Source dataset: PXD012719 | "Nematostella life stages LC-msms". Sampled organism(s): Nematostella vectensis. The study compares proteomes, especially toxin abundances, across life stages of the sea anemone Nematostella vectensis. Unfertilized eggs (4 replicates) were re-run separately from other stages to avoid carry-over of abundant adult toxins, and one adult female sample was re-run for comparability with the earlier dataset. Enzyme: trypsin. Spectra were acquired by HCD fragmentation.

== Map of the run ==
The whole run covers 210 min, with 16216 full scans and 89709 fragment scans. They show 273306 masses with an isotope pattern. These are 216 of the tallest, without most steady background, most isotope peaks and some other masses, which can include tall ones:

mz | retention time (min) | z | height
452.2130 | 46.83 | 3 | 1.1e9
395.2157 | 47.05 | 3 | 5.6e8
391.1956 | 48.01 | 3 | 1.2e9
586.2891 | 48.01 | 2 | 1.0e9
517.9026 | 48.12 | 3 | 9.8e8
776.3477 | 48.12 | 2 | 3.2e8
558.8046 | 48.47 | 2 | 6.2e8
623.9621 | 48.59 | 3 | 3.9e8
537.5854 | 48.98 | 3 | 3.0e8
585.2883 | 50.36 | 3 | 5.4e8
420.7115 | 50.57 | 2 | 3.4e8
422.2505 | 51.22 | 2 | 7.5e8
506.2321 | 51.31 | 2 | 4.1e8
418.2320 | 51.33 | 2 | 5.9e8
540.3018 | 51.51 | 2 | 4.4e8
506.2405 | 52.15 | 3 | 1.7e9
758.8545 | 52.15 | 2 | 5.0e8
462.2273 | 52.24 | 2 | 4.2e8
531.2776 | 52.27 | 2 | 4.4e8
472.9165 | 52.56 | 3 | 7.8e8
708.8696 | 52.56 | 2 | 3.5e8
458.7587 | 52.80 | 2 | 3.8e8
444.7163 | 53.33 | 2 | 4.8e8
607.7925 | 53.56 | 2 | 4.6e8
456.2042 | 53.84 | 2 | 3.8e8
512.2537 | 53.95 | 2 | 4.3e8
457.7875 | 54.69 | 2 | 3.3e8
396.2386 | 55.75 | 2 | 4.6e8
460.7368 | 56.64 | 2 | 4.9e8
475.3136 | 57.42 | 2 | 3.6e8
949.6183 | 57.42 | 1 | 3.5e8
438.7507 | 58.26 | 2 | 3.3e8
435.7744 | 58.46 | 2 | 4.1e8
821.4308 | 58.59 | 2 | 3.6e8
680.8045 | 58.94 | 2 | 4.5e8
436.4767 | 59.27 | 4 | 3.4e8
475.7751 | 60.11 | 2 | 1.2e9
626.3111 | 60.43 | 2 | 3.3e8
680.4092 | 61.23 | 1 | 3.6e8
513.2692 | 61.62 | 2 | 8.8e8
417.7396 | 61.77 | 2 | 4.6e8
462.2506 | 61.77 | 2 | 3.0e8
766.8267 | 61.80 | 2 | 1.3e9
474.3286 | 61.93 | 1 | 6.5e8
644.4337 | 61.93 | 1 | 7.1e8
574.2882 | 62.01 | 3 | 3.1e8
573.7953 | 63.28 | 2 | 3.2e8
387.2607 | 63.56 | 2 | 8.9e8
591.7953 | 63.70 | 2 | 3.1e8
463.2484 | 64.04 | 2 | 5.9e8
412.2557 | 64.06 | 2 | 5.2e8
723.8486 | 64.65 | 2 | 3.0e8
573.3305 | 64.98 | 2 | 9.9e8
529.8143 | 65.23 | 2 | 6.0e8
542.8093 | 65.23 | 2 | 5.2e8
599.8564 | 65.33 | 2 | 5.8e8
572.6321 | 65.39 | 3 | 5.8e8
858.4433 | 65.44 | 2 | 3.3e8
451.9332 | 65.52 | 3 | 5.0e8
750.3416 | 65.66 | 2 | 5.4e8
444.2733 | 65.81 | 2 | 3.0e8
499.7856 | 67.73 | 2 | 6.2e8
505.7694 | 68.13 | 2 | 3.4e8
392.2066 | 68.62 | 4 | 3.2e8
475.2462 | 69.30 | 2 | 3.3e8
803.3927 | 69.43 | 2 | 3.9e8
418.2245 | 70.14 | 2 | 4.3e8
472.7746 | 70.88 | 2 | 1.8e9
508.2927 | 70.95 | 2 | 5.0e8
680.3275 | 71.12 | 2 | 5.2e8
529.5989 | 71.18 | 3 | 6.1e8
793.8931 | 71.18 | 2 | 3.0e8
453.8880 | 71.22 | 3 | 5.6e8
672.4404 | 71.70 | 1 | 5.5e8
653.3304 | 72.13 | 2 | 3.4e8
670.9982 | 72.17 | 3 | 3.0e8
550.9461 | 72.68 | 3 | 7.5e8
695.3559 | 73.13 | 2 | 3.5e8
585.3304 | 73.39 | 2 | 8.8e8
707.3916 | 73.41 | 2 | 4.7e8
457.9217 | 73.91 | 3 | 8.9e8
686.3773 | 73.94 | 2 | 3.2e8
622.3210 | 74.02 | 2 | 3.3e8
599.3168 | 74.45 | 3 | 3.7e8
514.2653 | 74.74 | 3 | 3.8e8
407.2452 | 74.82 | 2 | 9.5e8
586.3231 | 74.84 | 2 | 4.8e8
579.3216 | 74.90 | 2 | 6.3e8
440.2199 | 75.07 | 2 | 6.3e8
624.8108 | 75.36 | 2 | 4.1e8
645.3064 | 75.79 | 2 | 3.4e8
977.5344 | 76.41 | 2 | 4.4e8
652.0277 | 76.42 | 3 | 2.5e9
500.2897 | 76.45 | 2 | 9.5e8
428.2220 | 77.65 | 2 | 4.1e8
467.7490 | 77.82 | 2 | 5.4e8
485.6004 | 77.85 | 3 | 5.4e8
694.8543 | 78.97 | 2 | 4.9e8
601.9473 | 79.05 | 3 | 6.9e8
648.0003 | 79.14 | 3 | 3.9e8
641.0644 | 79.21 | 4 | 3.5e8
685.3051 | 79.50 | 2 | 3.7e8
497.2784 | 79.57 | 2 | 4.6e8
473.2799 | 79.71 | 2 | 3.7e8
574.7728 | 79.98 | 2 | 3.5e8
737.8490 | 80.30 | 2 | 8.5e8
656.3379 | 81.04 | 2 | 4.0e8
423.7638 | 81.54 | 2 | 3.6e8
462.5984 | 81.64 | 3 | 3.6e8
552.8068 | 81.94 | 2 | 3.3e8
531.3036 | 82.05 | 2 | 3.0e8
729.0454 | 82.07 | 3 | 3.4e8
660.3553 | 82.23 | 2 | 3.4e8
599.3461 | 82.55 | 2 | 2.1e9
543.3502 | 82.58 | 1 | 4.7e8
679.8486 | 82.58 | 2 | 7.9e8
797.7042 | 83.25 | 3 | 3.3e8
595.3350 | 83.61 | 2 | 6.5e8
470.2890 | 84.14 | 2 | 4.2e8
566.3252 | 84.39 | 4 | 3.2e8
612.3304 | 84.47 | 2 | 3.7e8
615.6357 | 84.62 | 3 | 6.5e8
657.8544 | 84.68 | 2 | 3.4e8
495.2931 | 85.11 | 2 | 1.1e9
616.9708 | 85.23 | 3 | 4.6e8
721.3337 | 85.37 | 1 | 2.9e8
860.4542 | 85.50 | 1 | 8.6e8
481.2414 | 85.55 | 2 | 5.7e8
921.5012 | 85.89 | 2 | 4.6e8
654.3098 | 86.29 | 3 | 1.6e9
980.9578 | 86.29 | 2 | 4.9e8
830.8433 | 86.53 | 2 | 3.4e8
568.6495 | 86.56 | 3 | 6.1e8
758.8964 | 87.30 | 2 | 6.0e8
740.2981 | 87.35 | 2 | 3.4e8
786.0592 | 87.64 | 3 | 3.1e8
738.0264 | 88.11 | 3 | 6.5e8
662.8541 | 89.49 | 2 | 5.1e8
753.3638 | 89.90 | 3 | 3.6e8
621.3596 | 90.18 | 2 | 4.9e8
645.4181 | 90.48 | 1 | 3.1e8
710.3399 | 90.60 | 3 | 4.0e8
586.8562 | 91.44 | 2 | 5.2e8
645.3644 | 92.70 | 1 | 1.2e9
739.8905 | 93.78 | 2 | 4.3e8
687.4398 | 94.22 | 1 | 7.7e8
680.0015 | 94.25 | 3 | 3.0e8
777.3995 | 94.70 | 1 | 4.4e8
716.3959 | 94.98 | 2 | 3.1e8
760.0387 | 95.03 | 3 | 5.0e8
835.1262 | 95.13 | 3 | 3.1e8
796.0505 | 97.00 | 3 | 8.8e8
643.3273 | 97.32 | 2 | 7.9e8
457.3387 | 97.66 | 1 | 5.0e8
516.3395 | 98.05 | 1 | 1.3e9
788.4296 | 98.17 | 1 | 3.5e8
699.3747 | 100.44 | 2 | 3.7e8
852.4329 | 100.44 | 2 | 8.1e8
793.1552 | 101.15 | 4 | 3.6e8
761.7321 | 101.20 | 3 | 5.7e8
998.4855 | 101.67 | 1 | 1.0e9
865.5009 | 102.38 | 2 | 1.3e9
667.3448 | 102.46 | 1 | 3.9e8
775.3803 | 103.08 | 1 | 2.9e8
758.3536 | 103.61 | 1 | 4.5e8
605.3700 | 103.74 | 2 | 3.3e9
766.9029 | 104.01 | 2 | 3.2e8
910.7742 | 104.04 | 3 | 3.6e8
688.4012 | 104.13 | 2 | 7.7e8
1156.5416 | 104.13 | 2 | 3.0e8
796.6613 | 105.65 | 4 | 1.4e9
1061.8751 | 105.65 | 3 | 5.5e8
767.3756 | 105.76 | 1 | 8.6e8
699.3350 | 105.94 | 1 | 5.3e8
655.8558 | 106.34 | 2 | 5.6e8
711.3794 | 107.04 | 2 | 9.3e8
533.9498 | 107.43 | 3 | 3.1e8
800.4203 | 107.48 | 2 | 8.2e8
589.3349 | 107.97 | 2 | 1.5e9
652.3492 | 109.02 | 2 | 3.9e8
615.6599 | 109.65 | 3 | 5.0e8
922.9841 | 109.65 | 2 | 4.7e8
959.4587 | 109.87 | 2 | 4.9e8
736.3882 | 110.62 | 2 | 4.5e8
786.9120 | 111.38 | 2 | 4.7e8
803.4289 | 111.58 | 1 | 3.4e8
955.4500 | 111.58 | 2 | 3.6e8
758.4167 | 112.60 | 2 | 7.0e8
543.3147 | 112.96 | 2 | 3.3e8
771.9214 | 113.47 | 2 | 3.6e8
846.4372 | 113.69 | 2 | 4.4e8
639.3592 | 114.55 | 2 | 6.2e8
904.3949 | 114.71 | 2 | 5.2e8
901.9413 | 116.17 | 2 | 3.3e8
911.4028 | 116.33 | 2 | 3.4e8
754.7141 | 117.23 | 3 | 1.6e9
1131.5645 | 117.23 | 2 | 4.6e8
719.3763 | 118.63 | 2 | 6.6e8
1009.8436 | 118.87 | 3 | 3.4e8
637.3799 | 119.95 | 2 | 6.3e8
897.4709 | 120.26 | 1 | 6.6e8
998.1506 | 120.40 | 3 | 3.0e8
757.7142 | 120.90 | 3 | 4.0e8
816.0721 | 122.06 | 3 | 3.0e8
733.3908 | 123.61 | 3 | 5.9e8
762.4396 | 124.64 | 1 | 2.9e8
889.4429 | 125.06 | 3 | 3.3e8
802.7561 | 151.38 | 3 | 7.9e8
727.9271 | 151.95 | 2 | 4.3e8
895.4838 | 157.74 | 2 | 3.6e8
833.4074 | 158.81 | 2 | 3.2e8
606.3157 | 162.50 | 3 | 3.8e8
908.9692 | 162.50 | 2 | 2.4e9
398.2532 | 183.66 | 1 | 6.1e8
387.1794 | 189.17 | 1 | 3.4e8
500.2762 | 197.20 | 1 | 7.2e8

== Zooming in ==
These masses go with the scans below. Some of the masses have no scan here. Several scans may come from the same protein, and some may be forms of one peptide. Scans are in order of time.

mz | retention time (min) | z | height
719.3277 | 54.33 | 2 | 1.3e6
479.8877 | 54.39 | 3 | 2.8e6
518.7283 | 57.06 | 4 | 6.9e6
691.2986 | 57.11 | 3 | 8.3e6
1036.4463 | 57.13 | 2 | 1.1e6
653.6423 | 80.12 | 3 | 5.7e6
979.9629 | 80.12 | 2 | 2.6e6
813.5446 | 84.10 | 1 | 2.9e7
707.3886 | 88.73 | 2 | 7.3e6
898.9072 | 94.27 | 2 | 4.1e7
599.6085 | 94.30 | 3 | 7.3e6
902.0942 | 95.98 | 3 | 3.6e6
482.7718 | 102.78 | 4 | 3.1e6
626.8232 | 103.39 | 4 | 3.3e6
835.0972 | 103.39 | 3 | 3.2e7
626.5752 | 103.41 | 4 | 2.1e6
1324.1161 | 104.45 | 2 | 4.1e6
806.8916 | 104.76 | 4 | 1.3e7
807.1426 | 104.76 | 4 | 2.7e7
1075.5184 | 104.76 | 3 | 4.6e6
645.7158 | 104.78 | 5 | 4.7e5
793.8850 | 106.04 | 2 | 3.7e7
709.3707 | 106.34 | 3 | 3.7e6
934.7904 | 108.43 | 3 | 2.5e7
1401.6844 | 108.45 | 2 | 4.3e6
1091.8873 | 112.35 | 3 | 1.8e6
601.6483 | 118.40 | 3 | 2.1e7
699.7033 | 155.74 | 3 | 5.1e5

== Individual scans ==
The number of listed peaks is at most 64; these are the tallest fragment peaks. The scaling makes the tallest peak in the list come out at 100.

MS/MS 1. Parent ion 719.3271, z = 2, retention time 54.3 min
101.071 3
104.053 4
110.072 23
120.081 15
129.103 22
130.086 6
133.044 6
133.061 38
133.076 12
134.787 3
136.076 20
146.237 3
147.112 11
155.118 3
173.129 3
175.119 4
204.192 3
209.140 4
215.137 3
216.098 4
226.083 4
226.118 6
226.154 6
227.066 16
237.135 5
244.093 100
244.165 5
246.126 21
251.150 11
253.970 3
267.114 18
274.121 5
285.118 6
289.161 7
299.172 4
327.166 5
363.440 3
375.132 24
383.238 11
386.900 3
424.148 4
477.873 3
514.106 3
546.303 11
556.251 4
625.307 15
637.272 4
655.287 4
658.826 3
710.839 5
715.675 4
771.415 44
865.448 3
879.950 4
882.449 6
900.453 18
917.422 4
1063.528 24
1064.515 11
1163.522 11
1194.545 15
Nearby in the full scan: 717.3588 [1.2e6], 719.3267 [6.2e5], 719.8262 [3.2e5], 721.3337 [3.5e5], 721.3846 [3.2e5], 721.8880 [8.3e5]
Putative IDs:
- DQMYEPQYHVK (near certain)
Source protein: Tudor domain-containing protein (NEMVEDRAFT_v1g247841, A7SWQ8)
Assignments:
mz,ion
147.11,y1
383.24,y3
546.30,y4
771.42,y6
900.45,y7
1063.53,y8
1194.55,y9
244.09,b2
375.13,b3
129.10,y1-H2O
130.09,y1-NH3
882.45,y7-H2O
226.08,b2-H2O
227.07,b2-NH3
637.27,b10-H2O 2+
216.10,a2
209.14,int. HV-CO
226.12,int. PQ
237.14,int. HV
625.31,int. PQYHV
101.07,immonium Q
104.05,immonium M
110.07,immonium H
136.08,immonium Y

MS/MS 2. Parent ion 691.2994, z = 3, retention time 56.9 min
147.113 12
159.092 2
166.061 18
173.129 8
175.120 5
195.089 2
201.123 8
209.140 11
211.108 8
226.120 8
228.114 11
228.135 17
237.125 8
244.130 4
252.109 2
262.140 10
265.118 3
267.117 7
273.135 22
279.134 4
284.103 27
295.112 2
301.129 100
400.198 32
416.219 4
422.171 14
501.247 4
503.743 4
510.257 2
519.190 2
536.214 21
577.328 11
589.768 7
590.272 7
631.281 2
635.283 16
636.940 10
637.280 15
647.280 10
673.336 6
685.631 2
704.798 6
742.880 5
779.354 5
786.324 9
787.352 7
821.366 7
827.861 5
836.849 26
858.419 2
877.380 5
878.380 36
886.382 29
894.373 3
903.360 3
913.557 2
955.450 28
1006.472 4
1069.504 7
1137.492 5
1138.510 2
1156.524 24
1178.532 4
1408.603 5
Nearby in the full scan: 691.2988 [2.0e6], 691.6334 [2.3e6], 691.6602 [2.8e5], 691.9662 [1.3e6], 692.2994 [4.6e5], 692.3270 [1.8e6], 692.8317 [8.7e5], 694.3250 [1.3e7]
Putative IDs:
- YHVTYDDGDKGWVNC[+57.0215]DK (near certain)
Source protein: Tudor domain-containing protein (NEMVEDRAFT_v1g247841, A7SWQ8)
Assignments:
mz,ion
147.11,y1
262.14,y2
422.17,y3
536.21,y4
635.28,y5
821.37,y6
878.38,y7
1006.47,y8
503.74,y8 2+
1178.53,y10
589.77,y10 2+
647.28,y11 2+
704.80,y12 2+
786.32,y13 2+
836.85,y14 2+
886.38,y15 2+
301.13,b2
400.20,b3
501.25,b4
894.37,b7
244.13,y2-H2O
519.19,y4-NH3
877.38,y15-H2O 2+
273.14,a2
685.63,p-NH3 3+
173.13,int. VT-CO
201.12,int. VT
237.13,int. TY-CO
265.12,int. TY
159.09,immonium W
590.27,y10 2+ iso1

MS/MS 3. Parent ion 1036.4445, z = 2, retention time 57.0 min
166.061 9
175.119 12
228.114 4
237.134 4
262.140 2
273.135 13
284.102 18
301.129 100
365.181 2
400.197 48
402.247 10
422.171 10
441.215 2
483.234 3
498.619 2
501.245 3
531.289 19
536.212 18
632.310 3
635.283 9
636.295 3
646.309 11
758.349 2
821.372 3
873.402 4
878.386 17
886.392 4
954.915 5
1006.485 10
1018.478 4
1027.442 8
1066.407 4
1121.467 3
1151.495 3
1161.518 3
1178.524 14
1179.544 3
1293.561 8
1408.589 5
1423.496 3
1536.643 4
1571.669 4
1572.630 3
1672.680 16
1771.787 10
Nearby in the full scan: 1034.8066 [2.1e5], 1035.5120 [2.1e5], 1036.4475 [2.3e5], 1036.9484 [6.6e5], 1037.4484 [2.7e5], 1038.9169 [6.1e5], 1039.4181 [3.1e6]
Same neutral mass as scan 2, in a different charge state and at about the same time. Recurring here: that scan's y3, y4, y5, y6, y7, y8, y10 and y15 2+.
Putative IDs:
- YHVTYDDGDKGWVNC[+57.0215]DK (near certain)
Source protein: Tudor domain-containing protein (NEMVEDRAFT_v1g247841, A7SWQ8)
Assignments:
mz,ion
262.14,y2
422.17,y3
536.21,y4
635.28,y5
821.37,y6
878.39,y7
1006.49,y8
1178.52,y10
1293.56,y11
1408.59,y12
1571.67,y13
1672.68,y14
1771.79,y15
886.39,y15 2+
954.92,y16 2+
301.13,b2
400.20,b3
501.25,b4
1066.41,b9
1161.52,y10-NH3
483.23,b4-H2O
646.31,b5-H2O
273.14,a2
1027.44,p-H2O 2+
237.13,int. HV

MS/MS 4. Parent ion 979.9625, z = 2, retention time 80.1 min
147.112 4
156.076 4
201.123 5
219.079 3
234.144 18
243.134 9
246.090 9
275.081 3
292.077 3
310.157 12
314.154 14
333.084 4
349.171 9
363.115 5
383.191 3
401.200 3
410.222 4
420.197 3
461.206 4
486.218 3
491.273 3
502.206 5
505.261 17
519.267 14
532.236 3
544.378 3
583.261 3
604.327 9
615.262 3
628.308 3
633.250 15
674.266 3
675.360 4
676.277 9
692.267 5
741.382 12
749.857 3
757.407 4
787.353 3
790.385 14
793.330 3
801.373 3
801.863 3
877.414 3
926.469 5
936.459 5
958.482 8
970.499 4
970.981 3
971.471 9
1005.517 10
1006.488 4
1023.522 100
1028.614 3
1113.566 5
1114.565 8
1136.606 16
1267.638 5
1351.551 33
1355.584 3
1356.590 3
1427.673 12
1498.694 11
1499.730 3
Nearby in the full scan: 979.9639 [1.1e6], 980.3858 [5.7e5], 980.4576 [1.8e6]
Putative IDs:
- MSLEAC[+57.0215]MLPGQHVGVDSK (near certain)
Source protein: Tudor domain-containing protein (NEMVEDRAFT_v1g247841, A7SWQ8)
Assignments:
mz,ion
147.11,y1
234.14,y2
349.17,y3
505.26,y5
604.33,y6
741.38,y7
926.47,y9
1023.52,y10
1136.61,y11
1267.64,y12
1427.67,y13
1498.69,y14
749.86,y14 2+
219.08,b2
461.21,b4
532.24,b5
692.27,b6
1355.58,b12
1005.52,y10-H2O
1006.49,y10-NH3
314.15,b3-H2O
674.27,b6-H2O
201.12,int. SL
243.13,int. LE
292.08,int. C[+57.0215]M
363.12,int. AC[+57.0215]M
401.20,int. SLEA
420.20,int. PGQH
519.27,int. PGQHV
1356.59,b12 iso1

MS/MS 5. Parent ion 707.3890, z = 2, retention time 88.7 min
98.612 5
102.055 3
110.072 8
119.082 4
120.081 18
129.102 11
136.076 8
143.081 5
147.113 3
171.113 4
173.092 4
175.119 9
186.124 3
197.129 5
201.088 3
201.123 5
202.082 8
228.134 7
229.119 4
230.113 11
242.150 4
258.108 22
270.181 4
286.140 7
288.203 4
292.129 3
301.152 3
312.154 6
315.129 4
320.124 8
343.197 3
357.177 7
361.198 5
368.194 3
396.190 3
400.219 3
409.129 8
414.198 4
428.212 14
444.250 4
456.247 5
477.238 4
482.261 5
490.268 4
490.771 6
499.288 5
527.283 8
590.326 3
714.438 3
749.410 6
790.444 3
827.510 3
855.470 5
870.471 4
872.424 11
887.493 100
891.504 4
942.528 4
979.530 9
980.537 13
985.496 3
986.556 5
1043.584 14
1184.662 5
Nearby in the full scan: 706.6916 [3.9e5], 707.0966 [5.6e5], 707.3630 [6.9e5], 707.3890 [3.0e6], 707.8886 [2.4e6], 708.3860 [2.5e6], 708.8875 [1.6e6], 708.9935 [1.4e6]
Putative IDs:
- AADLGVPSIITNSR (near certain)
Source protein: Tudor domain-containing protein (NEMVEDRAFT_v1g247841, A7SWQ8)
Assignments:
mz,ion
175.12,y1
477.24,y4
590.33,y5
790.44,y7
887.49,y8
444.25,y8 2+
986.56,y9
1043.58,y10
143.08,b2
258.11,b3
428.21,b5
527.28,b6
870.47,y8-NH3
230.11,a3
400.22,a5
499.29,a6
171.11,int. LG
197.13,int. VP
201.12,int. SI
202.08,int. NS
229.12,int. DL
270.18,int. LGV
286.14,int. DLG
357.18,int. ADLG

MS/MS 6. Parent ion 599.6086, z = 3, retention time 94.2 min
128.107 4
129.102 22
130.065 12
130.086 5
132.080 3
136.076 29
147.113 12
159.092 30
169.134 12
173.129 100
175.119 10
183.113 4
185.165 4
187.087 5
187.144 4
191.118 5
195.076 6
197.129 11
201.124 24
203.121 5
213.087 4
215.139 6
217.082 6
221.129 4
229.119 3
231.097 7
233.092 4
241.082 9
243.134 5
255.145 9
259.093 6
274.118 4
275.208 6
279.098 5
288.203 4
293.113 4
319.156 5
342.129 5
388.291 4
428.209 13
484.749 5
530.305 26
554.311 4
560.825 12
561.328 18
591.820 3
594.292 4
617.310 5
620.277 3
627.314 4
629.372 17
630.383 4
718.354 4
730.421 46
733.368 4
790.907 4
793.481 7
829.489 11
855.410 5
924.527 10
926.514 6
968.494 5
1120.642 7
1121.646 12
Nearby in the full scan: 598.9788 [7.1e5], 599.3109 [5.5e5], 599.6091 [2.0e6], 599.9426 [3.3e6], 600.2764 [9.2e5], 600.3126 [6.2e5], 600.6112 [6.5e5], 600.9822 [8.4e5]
Putative IDs:
- YDDGDESWVTVNQLR (near certain)
Source protein: Tudor domain-containing protein (NEMVEDRAFT_v1g247841, A7SWQ8)
Assignments:
mz,ion
175.12,y1
288.20,y2
530.31,y4
629.37,y5
730.42,y6
829.49,y7
279.10,b2
136.08,immonium Y
159.09,immonium W

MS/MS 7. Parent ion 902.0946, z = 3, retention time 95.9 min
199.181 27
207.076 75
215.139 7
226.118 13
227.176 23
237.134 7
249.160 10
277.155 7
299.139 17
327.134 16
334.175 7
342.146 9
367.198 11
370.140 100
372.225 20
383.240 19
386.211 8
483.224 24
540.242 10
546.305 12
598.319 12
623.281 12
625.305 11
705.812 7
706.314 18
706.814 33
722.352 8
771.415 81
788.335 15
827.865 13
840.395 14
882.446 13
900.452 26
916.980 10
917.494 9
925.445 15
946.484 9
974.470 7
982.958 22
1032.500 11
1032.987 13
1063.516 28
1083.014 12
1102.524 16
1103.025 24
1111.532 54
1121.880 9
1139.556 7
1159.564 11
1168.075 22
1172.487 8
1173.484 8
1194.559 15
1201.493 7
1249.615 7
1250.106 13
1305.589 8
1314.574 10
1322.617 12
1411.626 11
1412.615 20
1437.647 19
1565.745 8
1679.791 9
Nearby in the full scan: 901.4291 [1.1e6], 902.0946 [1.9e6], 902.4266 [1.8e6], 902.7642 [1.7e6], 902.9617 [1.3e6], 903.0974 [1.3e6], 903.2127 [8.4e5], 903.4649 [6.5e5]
Against scan 1, this peptide measures about 1266.62 Da heavier. Shared peaks include scan 1's y3, y4, y6, y7, y8 and y9.
Putative IDs:
- [+43.0058]-YYLGTVDAVNKDQMYEPQYHVK (very likely)
Source protein: Tudor domain-containing protein (NEMVEDRAFT_v1g247841, A7SWQ8)
Assignments:
mz,ion
383.24,y3
546.31,y4
771.42,y6
386.21,y6 2+
900.45,y7
1063.52,y8
1194.56,y9
1322.62,y10
1437.65,y11
1565.75,y12
1679.79,y13
840.40,y13 2+
925.45,y15 2+
982.96,y16 2+
1032.50,y17 2+
1083.01,y18 2+
1111.53,y19 2+
1168.08,y20 2+
1249.62,y21 2+
207.08,b1
370.14,b2
483.22,b3
540.24,b4
882.45,y7-H2O
1305.59,y10-NH3
1102.52,y19-H2O 2+
1103.03,y19-NH3 2+
1159.56,y20-NH3 2+
623.28,b5-H2O
722.35,b6-H2O
342.15,a2
226.12,int. PQ
237.13,int. HV
249.16,int. YL-CO
277.16,int. YL
334.18,int. YLG
625.31,int. PQYHV
1250.11,y21 2+ iso1

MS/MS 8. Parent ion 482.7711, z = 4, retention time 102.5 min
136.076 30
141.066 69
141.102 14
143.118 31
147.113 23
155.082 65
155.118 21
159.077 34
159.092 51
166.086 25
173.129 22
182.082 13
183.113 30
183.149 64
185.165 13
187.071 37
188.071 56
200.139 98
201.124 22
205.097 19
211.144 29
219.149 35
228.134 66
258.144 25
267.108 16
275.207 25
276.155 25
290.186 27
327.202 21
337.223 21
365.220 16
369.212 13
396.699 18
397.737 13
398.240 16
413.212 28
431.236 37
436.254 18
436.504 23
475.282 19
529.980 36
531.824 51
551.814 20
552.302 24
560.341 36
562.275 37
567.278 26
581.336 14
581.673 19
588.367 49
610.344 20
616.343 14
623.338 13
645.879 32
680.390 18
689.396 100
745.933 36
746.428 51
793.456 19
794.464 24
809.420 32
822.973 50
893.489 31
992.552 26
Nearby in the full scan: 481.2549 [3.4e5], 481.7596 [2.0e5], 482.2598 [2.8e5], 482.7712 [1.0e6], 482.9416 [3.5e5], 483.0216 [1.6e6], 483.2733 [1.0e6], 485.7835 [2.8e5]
Putative IDs:
- ADPGPISDLLRPLGLHEK (near certain)
Source protein: Methyl-CpG-binding domain protein 4 (NEMVEDRAFT_v1g90403, A7RR45)
Assignments:
mz,ion
147.11,y1
276.16,y2
413.21,y3
793.46,y7
475.28,y8 2+
531.82,y9 2+
588.37,y10 2+
645.88,y11 2+
689.40,y12 2+
745.93,y13 2+
794.46,y14 2+
529.98,y14 3+
822.97,y15 2+
581.34,y16 3+
436.25,y16 4+
187.07,b2
258.14,y2-H2O
680.39,y12-H2O 2+
159.08,a2
365.22,int. PGPI
567.28,int. PGPISD
436.50,y16 4+ iso1
581.67,y16 3+ iso1

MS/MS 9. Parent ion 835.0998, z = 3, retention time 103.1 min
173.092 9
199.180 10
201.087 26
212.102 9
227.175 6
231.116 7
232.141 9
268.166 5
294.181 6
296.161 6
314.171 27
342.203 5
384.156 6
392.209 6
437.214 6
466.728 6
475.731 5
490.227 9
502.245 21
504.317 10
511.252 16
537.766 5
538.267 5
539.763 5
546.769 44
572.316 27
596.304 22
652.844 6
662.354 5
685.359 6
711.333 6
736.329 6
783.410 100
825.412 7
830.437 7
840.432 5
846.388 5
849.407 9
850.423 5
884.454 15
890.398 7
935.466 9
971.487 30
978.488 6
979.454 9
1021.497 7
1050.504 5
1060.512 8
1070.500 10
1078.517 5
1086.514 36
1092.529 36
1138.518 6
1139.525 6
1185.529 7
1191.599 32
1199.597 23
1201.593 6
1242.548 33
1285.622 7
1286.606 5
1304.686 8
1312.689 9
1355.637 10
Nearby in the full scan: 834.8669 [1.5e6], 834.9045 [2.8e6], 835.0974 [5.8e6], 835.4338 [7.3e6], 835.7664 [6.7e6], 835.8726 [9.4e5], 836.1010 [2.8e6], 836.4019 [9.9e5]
Putative IDs:
- IAHDPSDITAAVILDSTPNPGSVGR (near certain)
Source protein: Tudor domain-containing protein (NEMVEDRAFT_v1g247841, A7SWQ8)
Assignments:
mz,ion
232.14,y2
572.32,y6
783.41,y8
392.21,y8 2+
884.45,y9
971.49,y10
1086.51,y11
1199.60,y12
1312.69,y13
437.21,b4
736.33,b7
849.41,b8
475.73,b9 2+
1021.50,b10
511.25,b10 2+
1092.53,b11
546.77,b11 2+
1191.60,b12
596.30,b12 2+
1304.69,b13
652.84,b13 2+
466.73,b9-H2O 2+
502.25,b10-H2O 2+
537.77,b11-H2O 2+
1078.52,b22-NH3 2+
173.09,int. TA
199.18,int. IL-CO
212.10,int. PN
227.18,int. IL
342.20,int. ILD
538.27,b11-H2O 2+ iso1

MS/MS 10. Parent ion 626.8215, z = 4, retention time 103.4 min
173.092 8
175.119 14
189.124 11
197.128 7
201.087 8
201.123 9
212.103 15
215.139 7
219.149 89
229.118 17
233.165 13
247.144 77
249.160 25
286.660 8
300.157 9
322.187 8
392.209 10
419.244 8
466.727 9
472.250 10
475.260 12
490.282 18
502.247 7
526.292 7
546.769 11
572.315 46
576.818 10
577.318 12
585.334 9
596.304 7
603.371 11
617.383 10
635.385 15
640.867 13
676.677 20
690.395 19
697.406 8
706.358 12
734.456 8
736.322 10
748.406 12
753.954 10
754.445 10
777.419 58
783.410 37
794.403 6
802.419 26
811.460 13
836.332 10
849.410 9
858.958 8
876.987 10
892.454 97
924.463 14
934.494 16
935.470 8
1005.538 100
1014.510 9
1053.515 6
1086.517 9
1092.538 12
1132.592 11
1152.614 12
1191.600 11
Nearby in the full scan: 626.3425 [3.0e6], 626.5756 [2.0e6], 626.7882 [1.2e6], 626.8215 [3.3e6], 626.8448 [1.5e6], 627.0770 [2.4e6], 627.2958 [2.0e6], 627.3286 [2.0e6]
Putative IDs:
- IAHDPSDITAAVILDSTPNPGSVGR isolated at M+1 (very likely)
Source protein: Tudor domain-containing protein (NEMVEDRAFT_v1g247841, A7SWQ8)
Assignments:
mz,ion
175.12,y1
475.26,y5
572.32,y6
286.66,y6 2+
783.41,y8
392.21,y8 2+
1086.52,y11
777.42,y16 2+
322.19,b3
736.32,b7
849.41,b8
1092.54,b11
546.77,b11 2+
1191.60,b12
596.30,b12 2+
466.73,b9-H2O 2+
502.25,b10-H2O 2+

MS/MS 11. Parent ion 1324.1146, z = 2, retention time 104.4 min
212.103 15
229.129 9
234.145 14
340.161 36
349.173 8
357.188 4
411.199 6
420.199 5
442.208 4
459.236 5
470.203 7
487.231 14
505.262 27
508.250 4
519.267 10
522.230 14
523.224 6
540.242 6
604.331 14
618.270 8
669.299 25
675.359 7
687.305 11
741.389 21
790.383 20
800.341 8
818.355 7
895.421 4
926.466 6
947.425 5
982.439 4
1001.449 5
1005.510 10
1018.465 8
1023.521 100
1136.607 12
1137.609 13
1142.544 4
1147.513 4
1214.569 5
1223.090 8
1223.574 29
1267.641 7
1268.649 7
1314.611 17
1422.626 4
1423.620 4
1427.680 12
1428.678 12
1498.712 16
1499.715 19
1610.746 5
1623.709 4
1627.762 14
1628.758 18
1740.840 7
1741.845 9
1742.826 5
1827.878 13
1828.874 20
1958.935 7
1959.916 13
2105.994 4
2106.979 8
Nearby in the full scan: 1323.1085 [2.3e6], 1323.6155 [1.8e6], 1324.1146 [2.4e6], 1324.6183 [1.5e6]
Putative IDs:
- EAPNQFMSLEAC[+57.0215]MLPGQHVGVDSK isolated at M+2 (near certain)
Source protein: Tudor domain-containing protein (NEMVEDRAFT_v1g247841, A7SWQ8)
Assignments:
mz,ion
234.15,y2
349.17,y3
505.26,y5
604.33,y6
741.39,y7
926.47,y9
1023.52,y10
1136.61,y11
1267.64,y12
1427.68,y13
1498.71,y14
1627.76,y15
1740.84,y16
1827.88,y17
1958.94,y18
2105.99,y19
540.24,b5
687.31,b6
818.36,b7
1018.47,b9
1147.51,b10
1005.51,y10-H2O
1610.75,y15-NH3
1214.57,y22-NH3 2+
522.23,b5-H2O
669.30,b6-H2O
800.34,b7-H2O
1001.45,b9-NH3
1314.61,p-NH3 2+
212.10,int. PN
340.16,int. PNQ
411.20,int. APNQ
420.20,int. PGQH
487.23,int. PNQF
519.27,int. PGQHV
618.27,int. PNQFM
1137.61,y11 iso1
1268.65,y12 iso1
1428.68,y13 iso1
1499.72,y14 iso1
1628.76,y15 iso1
1741.85,y16 iso1
1828.87,y17 iso1

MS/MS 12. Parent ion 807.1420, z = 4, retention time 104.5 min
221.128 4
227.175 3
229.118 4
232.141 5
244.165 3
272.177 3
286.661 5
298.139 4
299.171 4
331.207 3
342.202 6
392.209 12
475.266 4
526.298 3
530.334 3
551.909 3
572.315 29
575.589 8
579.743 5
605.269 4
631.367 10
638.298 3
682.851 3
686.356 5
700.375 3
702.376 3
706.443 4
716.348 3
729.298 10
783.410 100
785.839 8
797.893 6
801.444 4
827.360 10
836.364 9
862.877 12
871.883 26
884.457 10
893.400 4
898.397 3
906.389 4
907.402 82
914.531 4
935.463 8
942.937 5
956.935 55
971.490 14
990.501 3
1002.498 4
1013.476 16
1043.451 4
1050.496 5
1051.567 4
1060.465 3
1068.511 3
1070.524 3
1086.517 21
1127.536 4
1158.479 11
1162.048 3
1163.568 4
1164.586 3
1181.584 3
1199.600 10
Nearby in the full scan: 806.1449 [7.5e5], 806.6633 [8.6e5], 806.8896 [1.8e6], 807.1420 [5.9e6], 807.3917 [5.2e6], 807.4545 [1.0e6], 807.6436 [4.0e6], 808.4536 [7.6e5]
Putative IDs:
- YDDGDRIAHDPSDITAAVILDSTPNPGSVGR isolated at M+1 (near certain)
Source protein: Tudor domain-containing protein (NEMVEDRAFT_v1g247841, A7SWQ8)
Assignments:
mz,ion
232.14,y2
331.21,y3
475.27,y5
572.32,y6
286.66,y6 2+
686.36,y7
783.41,y8
392.21,y8 2+
884.46,y9
971.49,y10
1086.52,y11
1199.60,y12
906.39,b8
1043.45,b9
1158.48,b10
579.74,b10 2+
729.30,b13 2+
785.84,b14 2+
836.36,b15 2+
871.88,b16 2+
907.40,b17 2+
605.27,b17 3+
956.94,b18 2+
638.30,b18 3+
1013.48,b19 2+
1127.54,b21 2+
1068.51,y11-H2O
1181.58,y12-H2O
827.36,b15-H2O 2+
862.88,b16-H2O 2+
898.40,b17-H2O 2+
1162.05,b22-H2O 2+
227.18,int. IL
229.12,int. DI
342.20,int. ILD

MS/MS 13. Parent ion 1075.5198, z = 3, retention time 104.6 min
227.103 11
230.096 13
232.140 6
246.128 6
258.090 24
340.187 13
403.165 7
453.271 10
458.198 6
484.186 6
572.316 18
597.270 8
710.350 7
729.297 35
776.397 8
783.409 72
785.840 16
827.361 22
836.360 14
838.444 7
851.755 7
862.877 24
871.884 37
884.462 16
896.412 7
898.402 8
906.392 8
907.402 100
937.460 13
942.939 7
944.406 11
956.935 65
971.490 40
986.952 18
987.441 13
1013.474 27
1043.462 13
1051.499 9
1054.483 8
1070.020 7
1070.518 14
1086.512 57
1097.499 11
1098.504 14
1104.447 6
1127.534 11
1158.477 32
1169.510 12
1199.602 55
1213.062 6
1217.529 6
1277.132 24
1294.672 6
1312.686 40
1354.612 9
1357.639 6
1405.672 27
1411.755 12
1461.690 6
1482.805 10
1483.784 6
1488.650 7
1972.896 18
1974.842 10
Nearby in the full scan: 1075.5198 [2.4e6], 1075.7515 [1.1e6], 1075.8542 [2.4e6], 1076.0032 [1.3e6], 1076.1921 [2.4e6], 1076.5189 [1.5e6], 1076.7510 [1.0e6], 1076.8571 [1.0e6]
Compared with scan 9, the neutral mass is about 721.26 Da heavier. The peaks in common include scan 9's y2, y6, y8, y9, y10, y11, y12 and y13. Shifted by that mass, divided by the ion's charge: that scan's b4 to 1158.48 (b10 here), b9 2+ to 836.36 (b15 2+ here), b10 2+ to 871.88 (b16 2+ here), b11 2+ to 907.40 (b17 2+ here), b12 2+ to 956.94 (b18 2+ here).
Putative IDs:
- YDDGDRIAHDPSDITAAVILDSTPNPGSVGR (near certain)
Source protein: Tudor domain-containing protein (NEMVEDRAFT_v1g247841, A7SWQ8)
Assignments:
mz,ion
232.14,y2
572.32,y6
783.41,y8
884.46,y9
971.49,y10
1086.51,y11
1199.60,y12
1312.69,y13
1411.76,y14
1482.81,y15
906.39,b8
1043.46,b9
1158.48,b10
729.30,b13 2+
785.84,b14 2+
836.36,b15 2+
871.88,b16 2+
907.40,b17 2+
956.94,b18 2+
1013.47,b19 2+
1070.02,b20 2+
1127.53,b21 2+
1294.67,y13-H2O
827.36,b15-H2O 2+
862.88,b16-H2O 2+
898.40,b17-H2O 2+
1213.06,b23-NH3 2+
1070.52,b20 2+ iso1

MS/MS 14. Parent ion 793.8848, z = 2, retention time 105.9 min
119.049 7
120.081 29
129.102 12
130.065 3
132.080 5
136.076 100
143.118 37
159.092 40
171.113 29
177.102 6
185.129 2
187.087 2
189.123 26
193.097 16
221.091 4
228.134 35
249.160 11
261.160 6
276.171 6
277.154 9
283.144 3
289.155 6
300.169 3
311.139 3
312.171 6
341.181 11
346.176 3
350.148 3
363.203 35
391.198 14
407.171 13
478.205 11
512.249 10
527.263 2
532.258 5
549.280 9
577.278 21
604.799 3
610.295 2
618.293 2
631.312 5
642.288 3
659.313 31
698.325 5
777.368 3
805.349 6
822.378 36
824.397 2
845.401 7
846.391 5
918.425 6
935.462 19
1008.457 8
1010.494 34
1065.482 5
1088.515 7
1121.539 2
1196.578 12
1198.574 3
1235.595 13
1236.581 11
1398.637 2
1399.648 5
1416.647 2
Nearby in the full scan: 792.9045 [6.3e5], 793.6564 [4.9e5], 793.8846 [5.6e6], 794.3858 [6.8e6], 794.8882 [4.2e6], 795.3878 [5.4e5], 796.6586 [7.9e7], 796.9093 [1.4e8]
Putative IDs:
- AVGYWPDKGNFYLG (near certain)
Source protein: Tudor domain-containing protein (NEMVEDRAFT_v1g247841, A7SWQ8)
Assignments:
mz,ion
189.12,y2
1010.49,y9
1196.58,y10
1416.65,y12
171.11,b2
228.13,b3
391.20,b4
577.28,b5
1088.52,b10
1235.60,b11
618.29,b11 2+
1398.64,b12
143.12,a2
363.20,a4
549.28,a5
193.10,int. GY-CO
221.09,int. GY
249.16,int. YL-CO
277.15,int. YL
283.14,int. FY-CO
300.17,int. KGN
311.14,int. FY
341.18,int. PDK
350.15,int. YW
407.17,int. GYW
512.25,int. PDKGN
527.26,int. WPDK
659.31,int. PDKGNF
120.08,immonium F
136.08,immonium Y
159.09,immonium W

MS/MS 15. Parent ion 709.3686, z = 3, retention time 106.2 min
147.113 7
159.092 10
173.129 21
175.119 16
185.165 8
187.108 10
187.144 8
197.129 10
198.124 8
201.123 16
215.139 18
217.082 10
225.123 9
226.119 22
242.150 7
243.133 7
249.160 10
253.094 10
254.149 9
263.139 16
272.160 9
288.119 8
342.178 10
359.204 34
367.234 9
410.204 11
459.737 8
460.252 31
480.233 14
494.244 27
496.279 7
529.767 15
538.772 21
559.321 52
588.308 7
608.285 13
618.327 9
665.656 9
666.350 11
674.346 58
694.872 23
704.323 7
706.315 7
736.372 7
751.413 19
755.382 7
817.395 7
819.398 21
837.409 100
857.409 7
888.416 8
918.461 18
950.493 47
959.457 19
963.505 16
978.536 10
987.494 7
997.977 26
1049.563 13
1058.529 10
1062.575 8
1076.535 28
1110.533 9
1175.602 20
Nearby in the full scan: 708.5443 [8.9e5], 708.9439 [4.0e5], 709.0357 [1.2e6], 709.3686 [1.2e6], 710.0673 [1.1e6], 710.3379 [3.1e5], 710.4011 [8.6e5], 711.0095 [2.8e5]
Putative IDs:
- IQHDPLDVSAVIYDVTPSR isolated at M+1 (near certain)
Source protein: Tudor domain-containing protein (NEMVEDRAFT_v1g247841, A7SWQ8)
Assignments:
mz,ion
175.12,y1
359.20,y3
460.25,y4
559.32,y5
674.35,y6
837.41,y7
950.49,y8
1049.56,y9
242.15,b2
819.40,b7
410.20,b7 2+
918.46,b8
459.74,b8 2+
1076.54,b10
538.77,b10 2+
1175.60,b11
588.31,b11 2+
342.18,y3-NH3
225.12,b2-NH3
987.49,b9-H2O
1058.53,b10-H2O
529.77,b10-H2O 2+
173.13,int. VT-CO
187.11,int. VS
201.12,int. VT
253.09,int. HD

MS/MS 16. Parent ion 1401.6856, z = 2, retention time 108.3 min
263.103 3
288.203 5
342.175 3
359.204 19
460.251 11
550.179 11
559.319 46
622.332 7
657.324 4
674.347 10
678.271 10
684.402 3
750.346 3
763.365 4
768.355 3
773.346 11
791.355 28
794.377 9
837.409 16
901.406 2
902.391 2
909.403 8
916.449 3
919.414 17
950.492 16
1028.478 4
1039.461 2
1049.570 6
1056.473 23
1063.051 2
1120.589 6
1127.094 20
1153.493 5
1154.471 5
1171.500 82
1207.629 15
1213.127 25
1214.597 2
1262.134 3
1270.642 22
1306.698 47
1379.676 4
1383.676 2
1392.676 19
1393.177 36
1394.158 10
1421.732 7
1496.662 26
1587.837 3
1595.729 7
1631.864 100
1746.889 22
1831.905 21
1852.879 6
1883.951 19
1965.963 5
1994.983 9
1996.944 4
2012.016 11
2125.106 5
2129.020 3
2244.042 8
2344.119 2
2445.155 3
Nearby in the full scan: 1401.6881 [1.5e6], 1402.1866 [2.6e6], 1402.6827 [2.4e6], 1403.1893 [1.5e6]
Putative IDs:
- FDDGDKIQHDPLDVSAVIYDVTPSR (near certain)
Source protein: Tudor domain-containing protein (NEMVEDRAFT_v1g247841, A7SWQ8)
Assignments:
mz,ion
359.20,y3
460.25,y4
559.32,y5
674.35,y6
837.41,y7
950.49,y8
1049.57,y9
1120.59,y10
1207.63,y11
1306.70,y12
1421.73,y13
1631.86,y15
1746.89,y16
1883.95,y17
2012.02,y18
2125.11,y19
1063.05,y19 2+
1127.09,y20 2+
1213.13,y22 2+
1270.64,y23 2+
263.10,b2
550.18,b5
678.27,b6
791.36,b7
919.41,b8
1056.47,b9
1171.50,b10
1496.66,b13
1595.73,b14
1852.88,b17
1965.96,b18
2129.02,b19
2244.04,b20
342.18,y3-NH3
657.32,y6-NH3
1994.98,y18-NH3
773.35,b7-H2O
901.41,b8-H2O
902.39,b8-NH3
1153.49,b10-H2O
1154.47,b10-NH3
763.37,a7
1028.48,a9
1392.68,p-H2O 2+
1393.18,p-NH3 2+

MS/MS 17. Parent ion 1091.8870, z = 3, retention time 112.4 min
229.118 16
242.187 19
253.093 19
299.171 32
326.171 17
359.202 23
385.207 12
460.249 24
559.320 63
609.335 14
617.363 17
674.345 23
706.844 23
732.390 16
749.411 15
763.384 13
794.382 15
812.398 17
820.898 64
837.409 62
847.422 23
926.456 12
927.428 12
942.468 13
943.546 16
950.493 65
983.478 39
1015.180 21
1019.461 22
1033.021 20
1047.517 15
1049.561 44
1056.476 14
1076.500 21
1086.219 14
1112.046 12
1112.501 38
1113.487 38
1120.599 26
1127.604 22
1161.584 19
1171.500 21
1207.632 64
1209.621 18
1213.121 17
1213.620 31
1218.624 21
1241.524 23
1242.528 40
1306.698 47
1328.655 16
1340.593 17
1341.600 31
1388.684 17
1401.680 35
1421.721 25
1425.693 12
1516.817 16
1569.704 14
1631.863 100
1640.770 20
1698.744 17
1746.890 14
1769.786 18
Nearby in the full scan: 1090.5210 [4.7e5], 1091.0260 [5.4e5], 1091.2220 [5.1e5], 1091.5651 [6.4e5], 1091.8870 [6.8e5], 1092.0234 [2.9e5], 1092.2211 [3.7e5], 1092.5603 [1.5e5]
Putative IDs:
- IDIKFDDGDKIQHDPLDVSAVIYDVTPSR isolated at M+2 (near certain)
Source protein: Tudor domain-containing protein (NEMVEDRAFT_v1g247841, A7SWQ8)
Assignments:
mz,ion
359.20,y3
460.25,y4
559.32,y5
674.35,y6
837.41,y7
950.49,y8
1049.56,y9
1120.60,y10
1207.63,y11
1306.70,y12
1421.72,y13
1631.86,y15
1746.89,y16
942.47,y17 2+
1213.12,y22 2+
1401.68,y25 2+
1015.18,y27 3+
229.12,b2
617.36,b5
732.39,b6
847.42,b7
1019.46,b9
763.38,b13 2+
820.90,b14 2+
983.48,b17 2+
1033.02,b18 2+
1112.05,b20 2+
1161.58,b21 2+
1209.62,b22-NH3 2+
242.19,int. IK
253.09,int. HD
326.17,int. DPL
385.21,int. VTPS
1213.62,y22 2+ iso1

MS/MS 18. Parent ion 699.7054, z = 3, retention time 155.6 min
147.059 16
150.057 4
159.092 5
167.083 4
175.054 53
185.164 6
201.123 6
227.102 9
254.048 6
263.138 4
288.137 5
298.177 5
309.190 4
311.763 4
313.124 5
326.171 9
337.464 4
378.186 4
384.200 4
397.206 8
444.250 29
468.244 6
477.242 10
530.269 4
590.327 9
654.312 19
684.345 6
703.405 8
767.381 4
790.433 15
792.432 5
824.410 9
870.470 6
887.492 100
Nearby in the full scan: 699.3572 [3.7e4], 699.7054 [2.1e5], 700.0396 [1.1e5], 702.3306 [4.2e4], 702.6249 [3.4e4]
Putative IDs:
- [+43.0058]-MLPEVAAADLGVPSIITNSR (toss-up)
Source protein: Tudor domain-containing protein (NEMVEDRAFT_v1g247841, A7SWQ8), if the peptide is right
Assignments:
mz,ion
477.24,y4
590.33,y5
703.41,y6
790.43,y7
887.49,y8
444.25,y8 2+
792.43,y16 2+
175.05,b1
288.14,b2
684.35,b6
870.47,y8-NH3
147.06,a1
201.12,int. SI
227.10,int. PE
298.18,int. PSI
326.17,int. PEV
397.21,int. PEVA
468.24,int. PEVAA

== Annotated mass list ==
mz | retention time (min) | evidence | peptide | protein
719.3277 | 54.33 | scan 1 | DQMYEPQYHVK | Tudor domain-containing protein (A7SWQ8)
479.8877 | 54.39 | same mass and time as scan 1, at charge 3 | DQMYEPQYHVK | Tudor domain-containing protein (A7SWQ8)
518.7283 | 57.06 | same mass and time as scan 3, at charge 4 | YHVTYDDGDKGWVNC[+57.0215]DK | Tudor domain-containing protein (A7SWQ8)
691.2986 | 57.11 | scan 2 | YHVTYDDGDKGWVNC[+57.0215]DK | Tudor domain-containing protein (A7SWQ8)
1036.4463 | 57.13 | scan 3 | YHVTYDDGDKGWVNC[+57.0215]DK | Tudor domain-containing protein (A7SWQ8)
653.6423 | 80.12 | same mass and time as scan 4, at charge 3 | MSLEAC[+57.0215]MLPGQHVGVDSK | Tudor domain-containing protein (A7SWQ8)
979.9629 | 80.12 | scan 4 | MSLEAC[+57.0215]MLPGQHVGVDSK | Tudor domain-containing protein (A7SWQ8)
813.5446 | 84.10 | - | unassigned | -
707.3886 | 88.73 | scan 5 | AADLGVPSIITNSR | Tudor domain-containing protein (A7SWQ8)
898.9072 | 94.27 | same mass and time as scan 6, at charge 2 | YDDGDESWVTVNQLR | Tudor domain-containing protein (A7SWQ8)
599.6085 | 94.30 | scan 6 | YDDGDESWVTVNQLR | Tudor domain-containing protein (A7SWQ8)
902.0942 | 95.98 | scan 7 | [+43.0058]-YYLGTVDAVNKDQMYEPQYHVK | Tudor domain-containing protein (A7SWQ8)
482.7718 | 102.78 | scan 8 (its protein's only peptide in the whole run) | ADPGPISDLLRPLGLHEK | Methyl-CpG-binding domain protein 4 (A7RR45) (rests on one peptide)
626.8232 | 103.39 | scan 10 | IAHDPSDITAAVILDSTPNPGSVGR isolated at M+1 | Tudor domain-containing protein (A7SWQ8)
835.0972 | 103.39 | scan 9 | IAHDPSDITAAVILDSTPNPGSVGR | Tudor domain-containing protein (A7SWQ8)
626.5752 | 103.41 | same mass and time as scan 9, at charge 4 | IAHDPSDITAAVILDSTPNPGSVGR | Tudor domain-containing protein (A7SWQ8)
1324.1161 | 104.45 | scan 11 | EAPNQFMSLEAC[+57.0215]MLPGQHVGVDSK isolated at M+2 | Tudor domain-containing protein (A7SWQ8)
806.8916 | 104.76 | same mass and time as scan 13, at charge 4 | YDDGDRIAHDPSDITAAVILDSTPNPGSVGR | Tudor domain-containing protein (A7SWQ8)
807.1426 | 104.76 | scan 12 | YDDGDRIAHDPSDITAAVILDSTPNPGSVGR isolated at M+1 | Tudor domain-containing protein (A7SWQ8)
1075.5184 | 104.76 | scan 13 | YDDGDRIAHDPSDITAAVILDSTPNPGSVGR | Tudor domain-containing protein (A7SWQ8)
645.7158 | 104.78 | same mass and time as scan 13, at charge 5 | YDDGDRIAHDPSDITAAVILDSTPNPGSVGR | Tudor domain-containing protein (A7SWQ8)
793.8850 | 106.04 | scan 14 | AVGYWPDKGNFYLG | Tudor domain-containing protein (A7SWQ8)
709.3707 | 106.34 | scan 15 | IQHDPLDVSAVIYDVTPSR isolated at M+1 | Tudor domain-containing protein (A7SWQ8)
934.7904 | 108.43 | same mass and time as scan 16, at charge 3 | FDDGDKIQHDPLDVSAVIYDVTPSR | Tudor domain-containing protein (A7SWQ8)
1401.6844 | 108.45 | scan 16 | FDDGDKIQHDPLDVSAVIYDVTPSR | Tudor domain-containing protein (A7SWQ8)
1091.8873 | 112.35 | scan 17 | IDIKFDDGDKIQHDPLDVSAVIYDVTPSR isolated at M+2 | Tudor domain-containing protein (A7SWQ8)
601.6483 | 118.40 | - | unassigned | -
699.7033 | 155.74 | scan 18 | [+43.0058]-MLPEVAAADLGVPSIITNSR (only a guess) | Tudor domain-containing protein (A7SWQ8), if the peptide is right

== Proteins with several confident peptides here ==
- Scans 1, 2, 3, 4, 5, 6, 7, 9, 10, 11, 12, 13, 14, 15, 16 and 17: 13 peptides of Tudor domain-containing protein (NEMVEDRAFT_v1g247841, A7SWQ8). These scans cover residues 167-180, 202-230, 239-252, 406-422, 462-492, 506-542 and 599-622 of its 657 residues. Scan 18 may belong here too.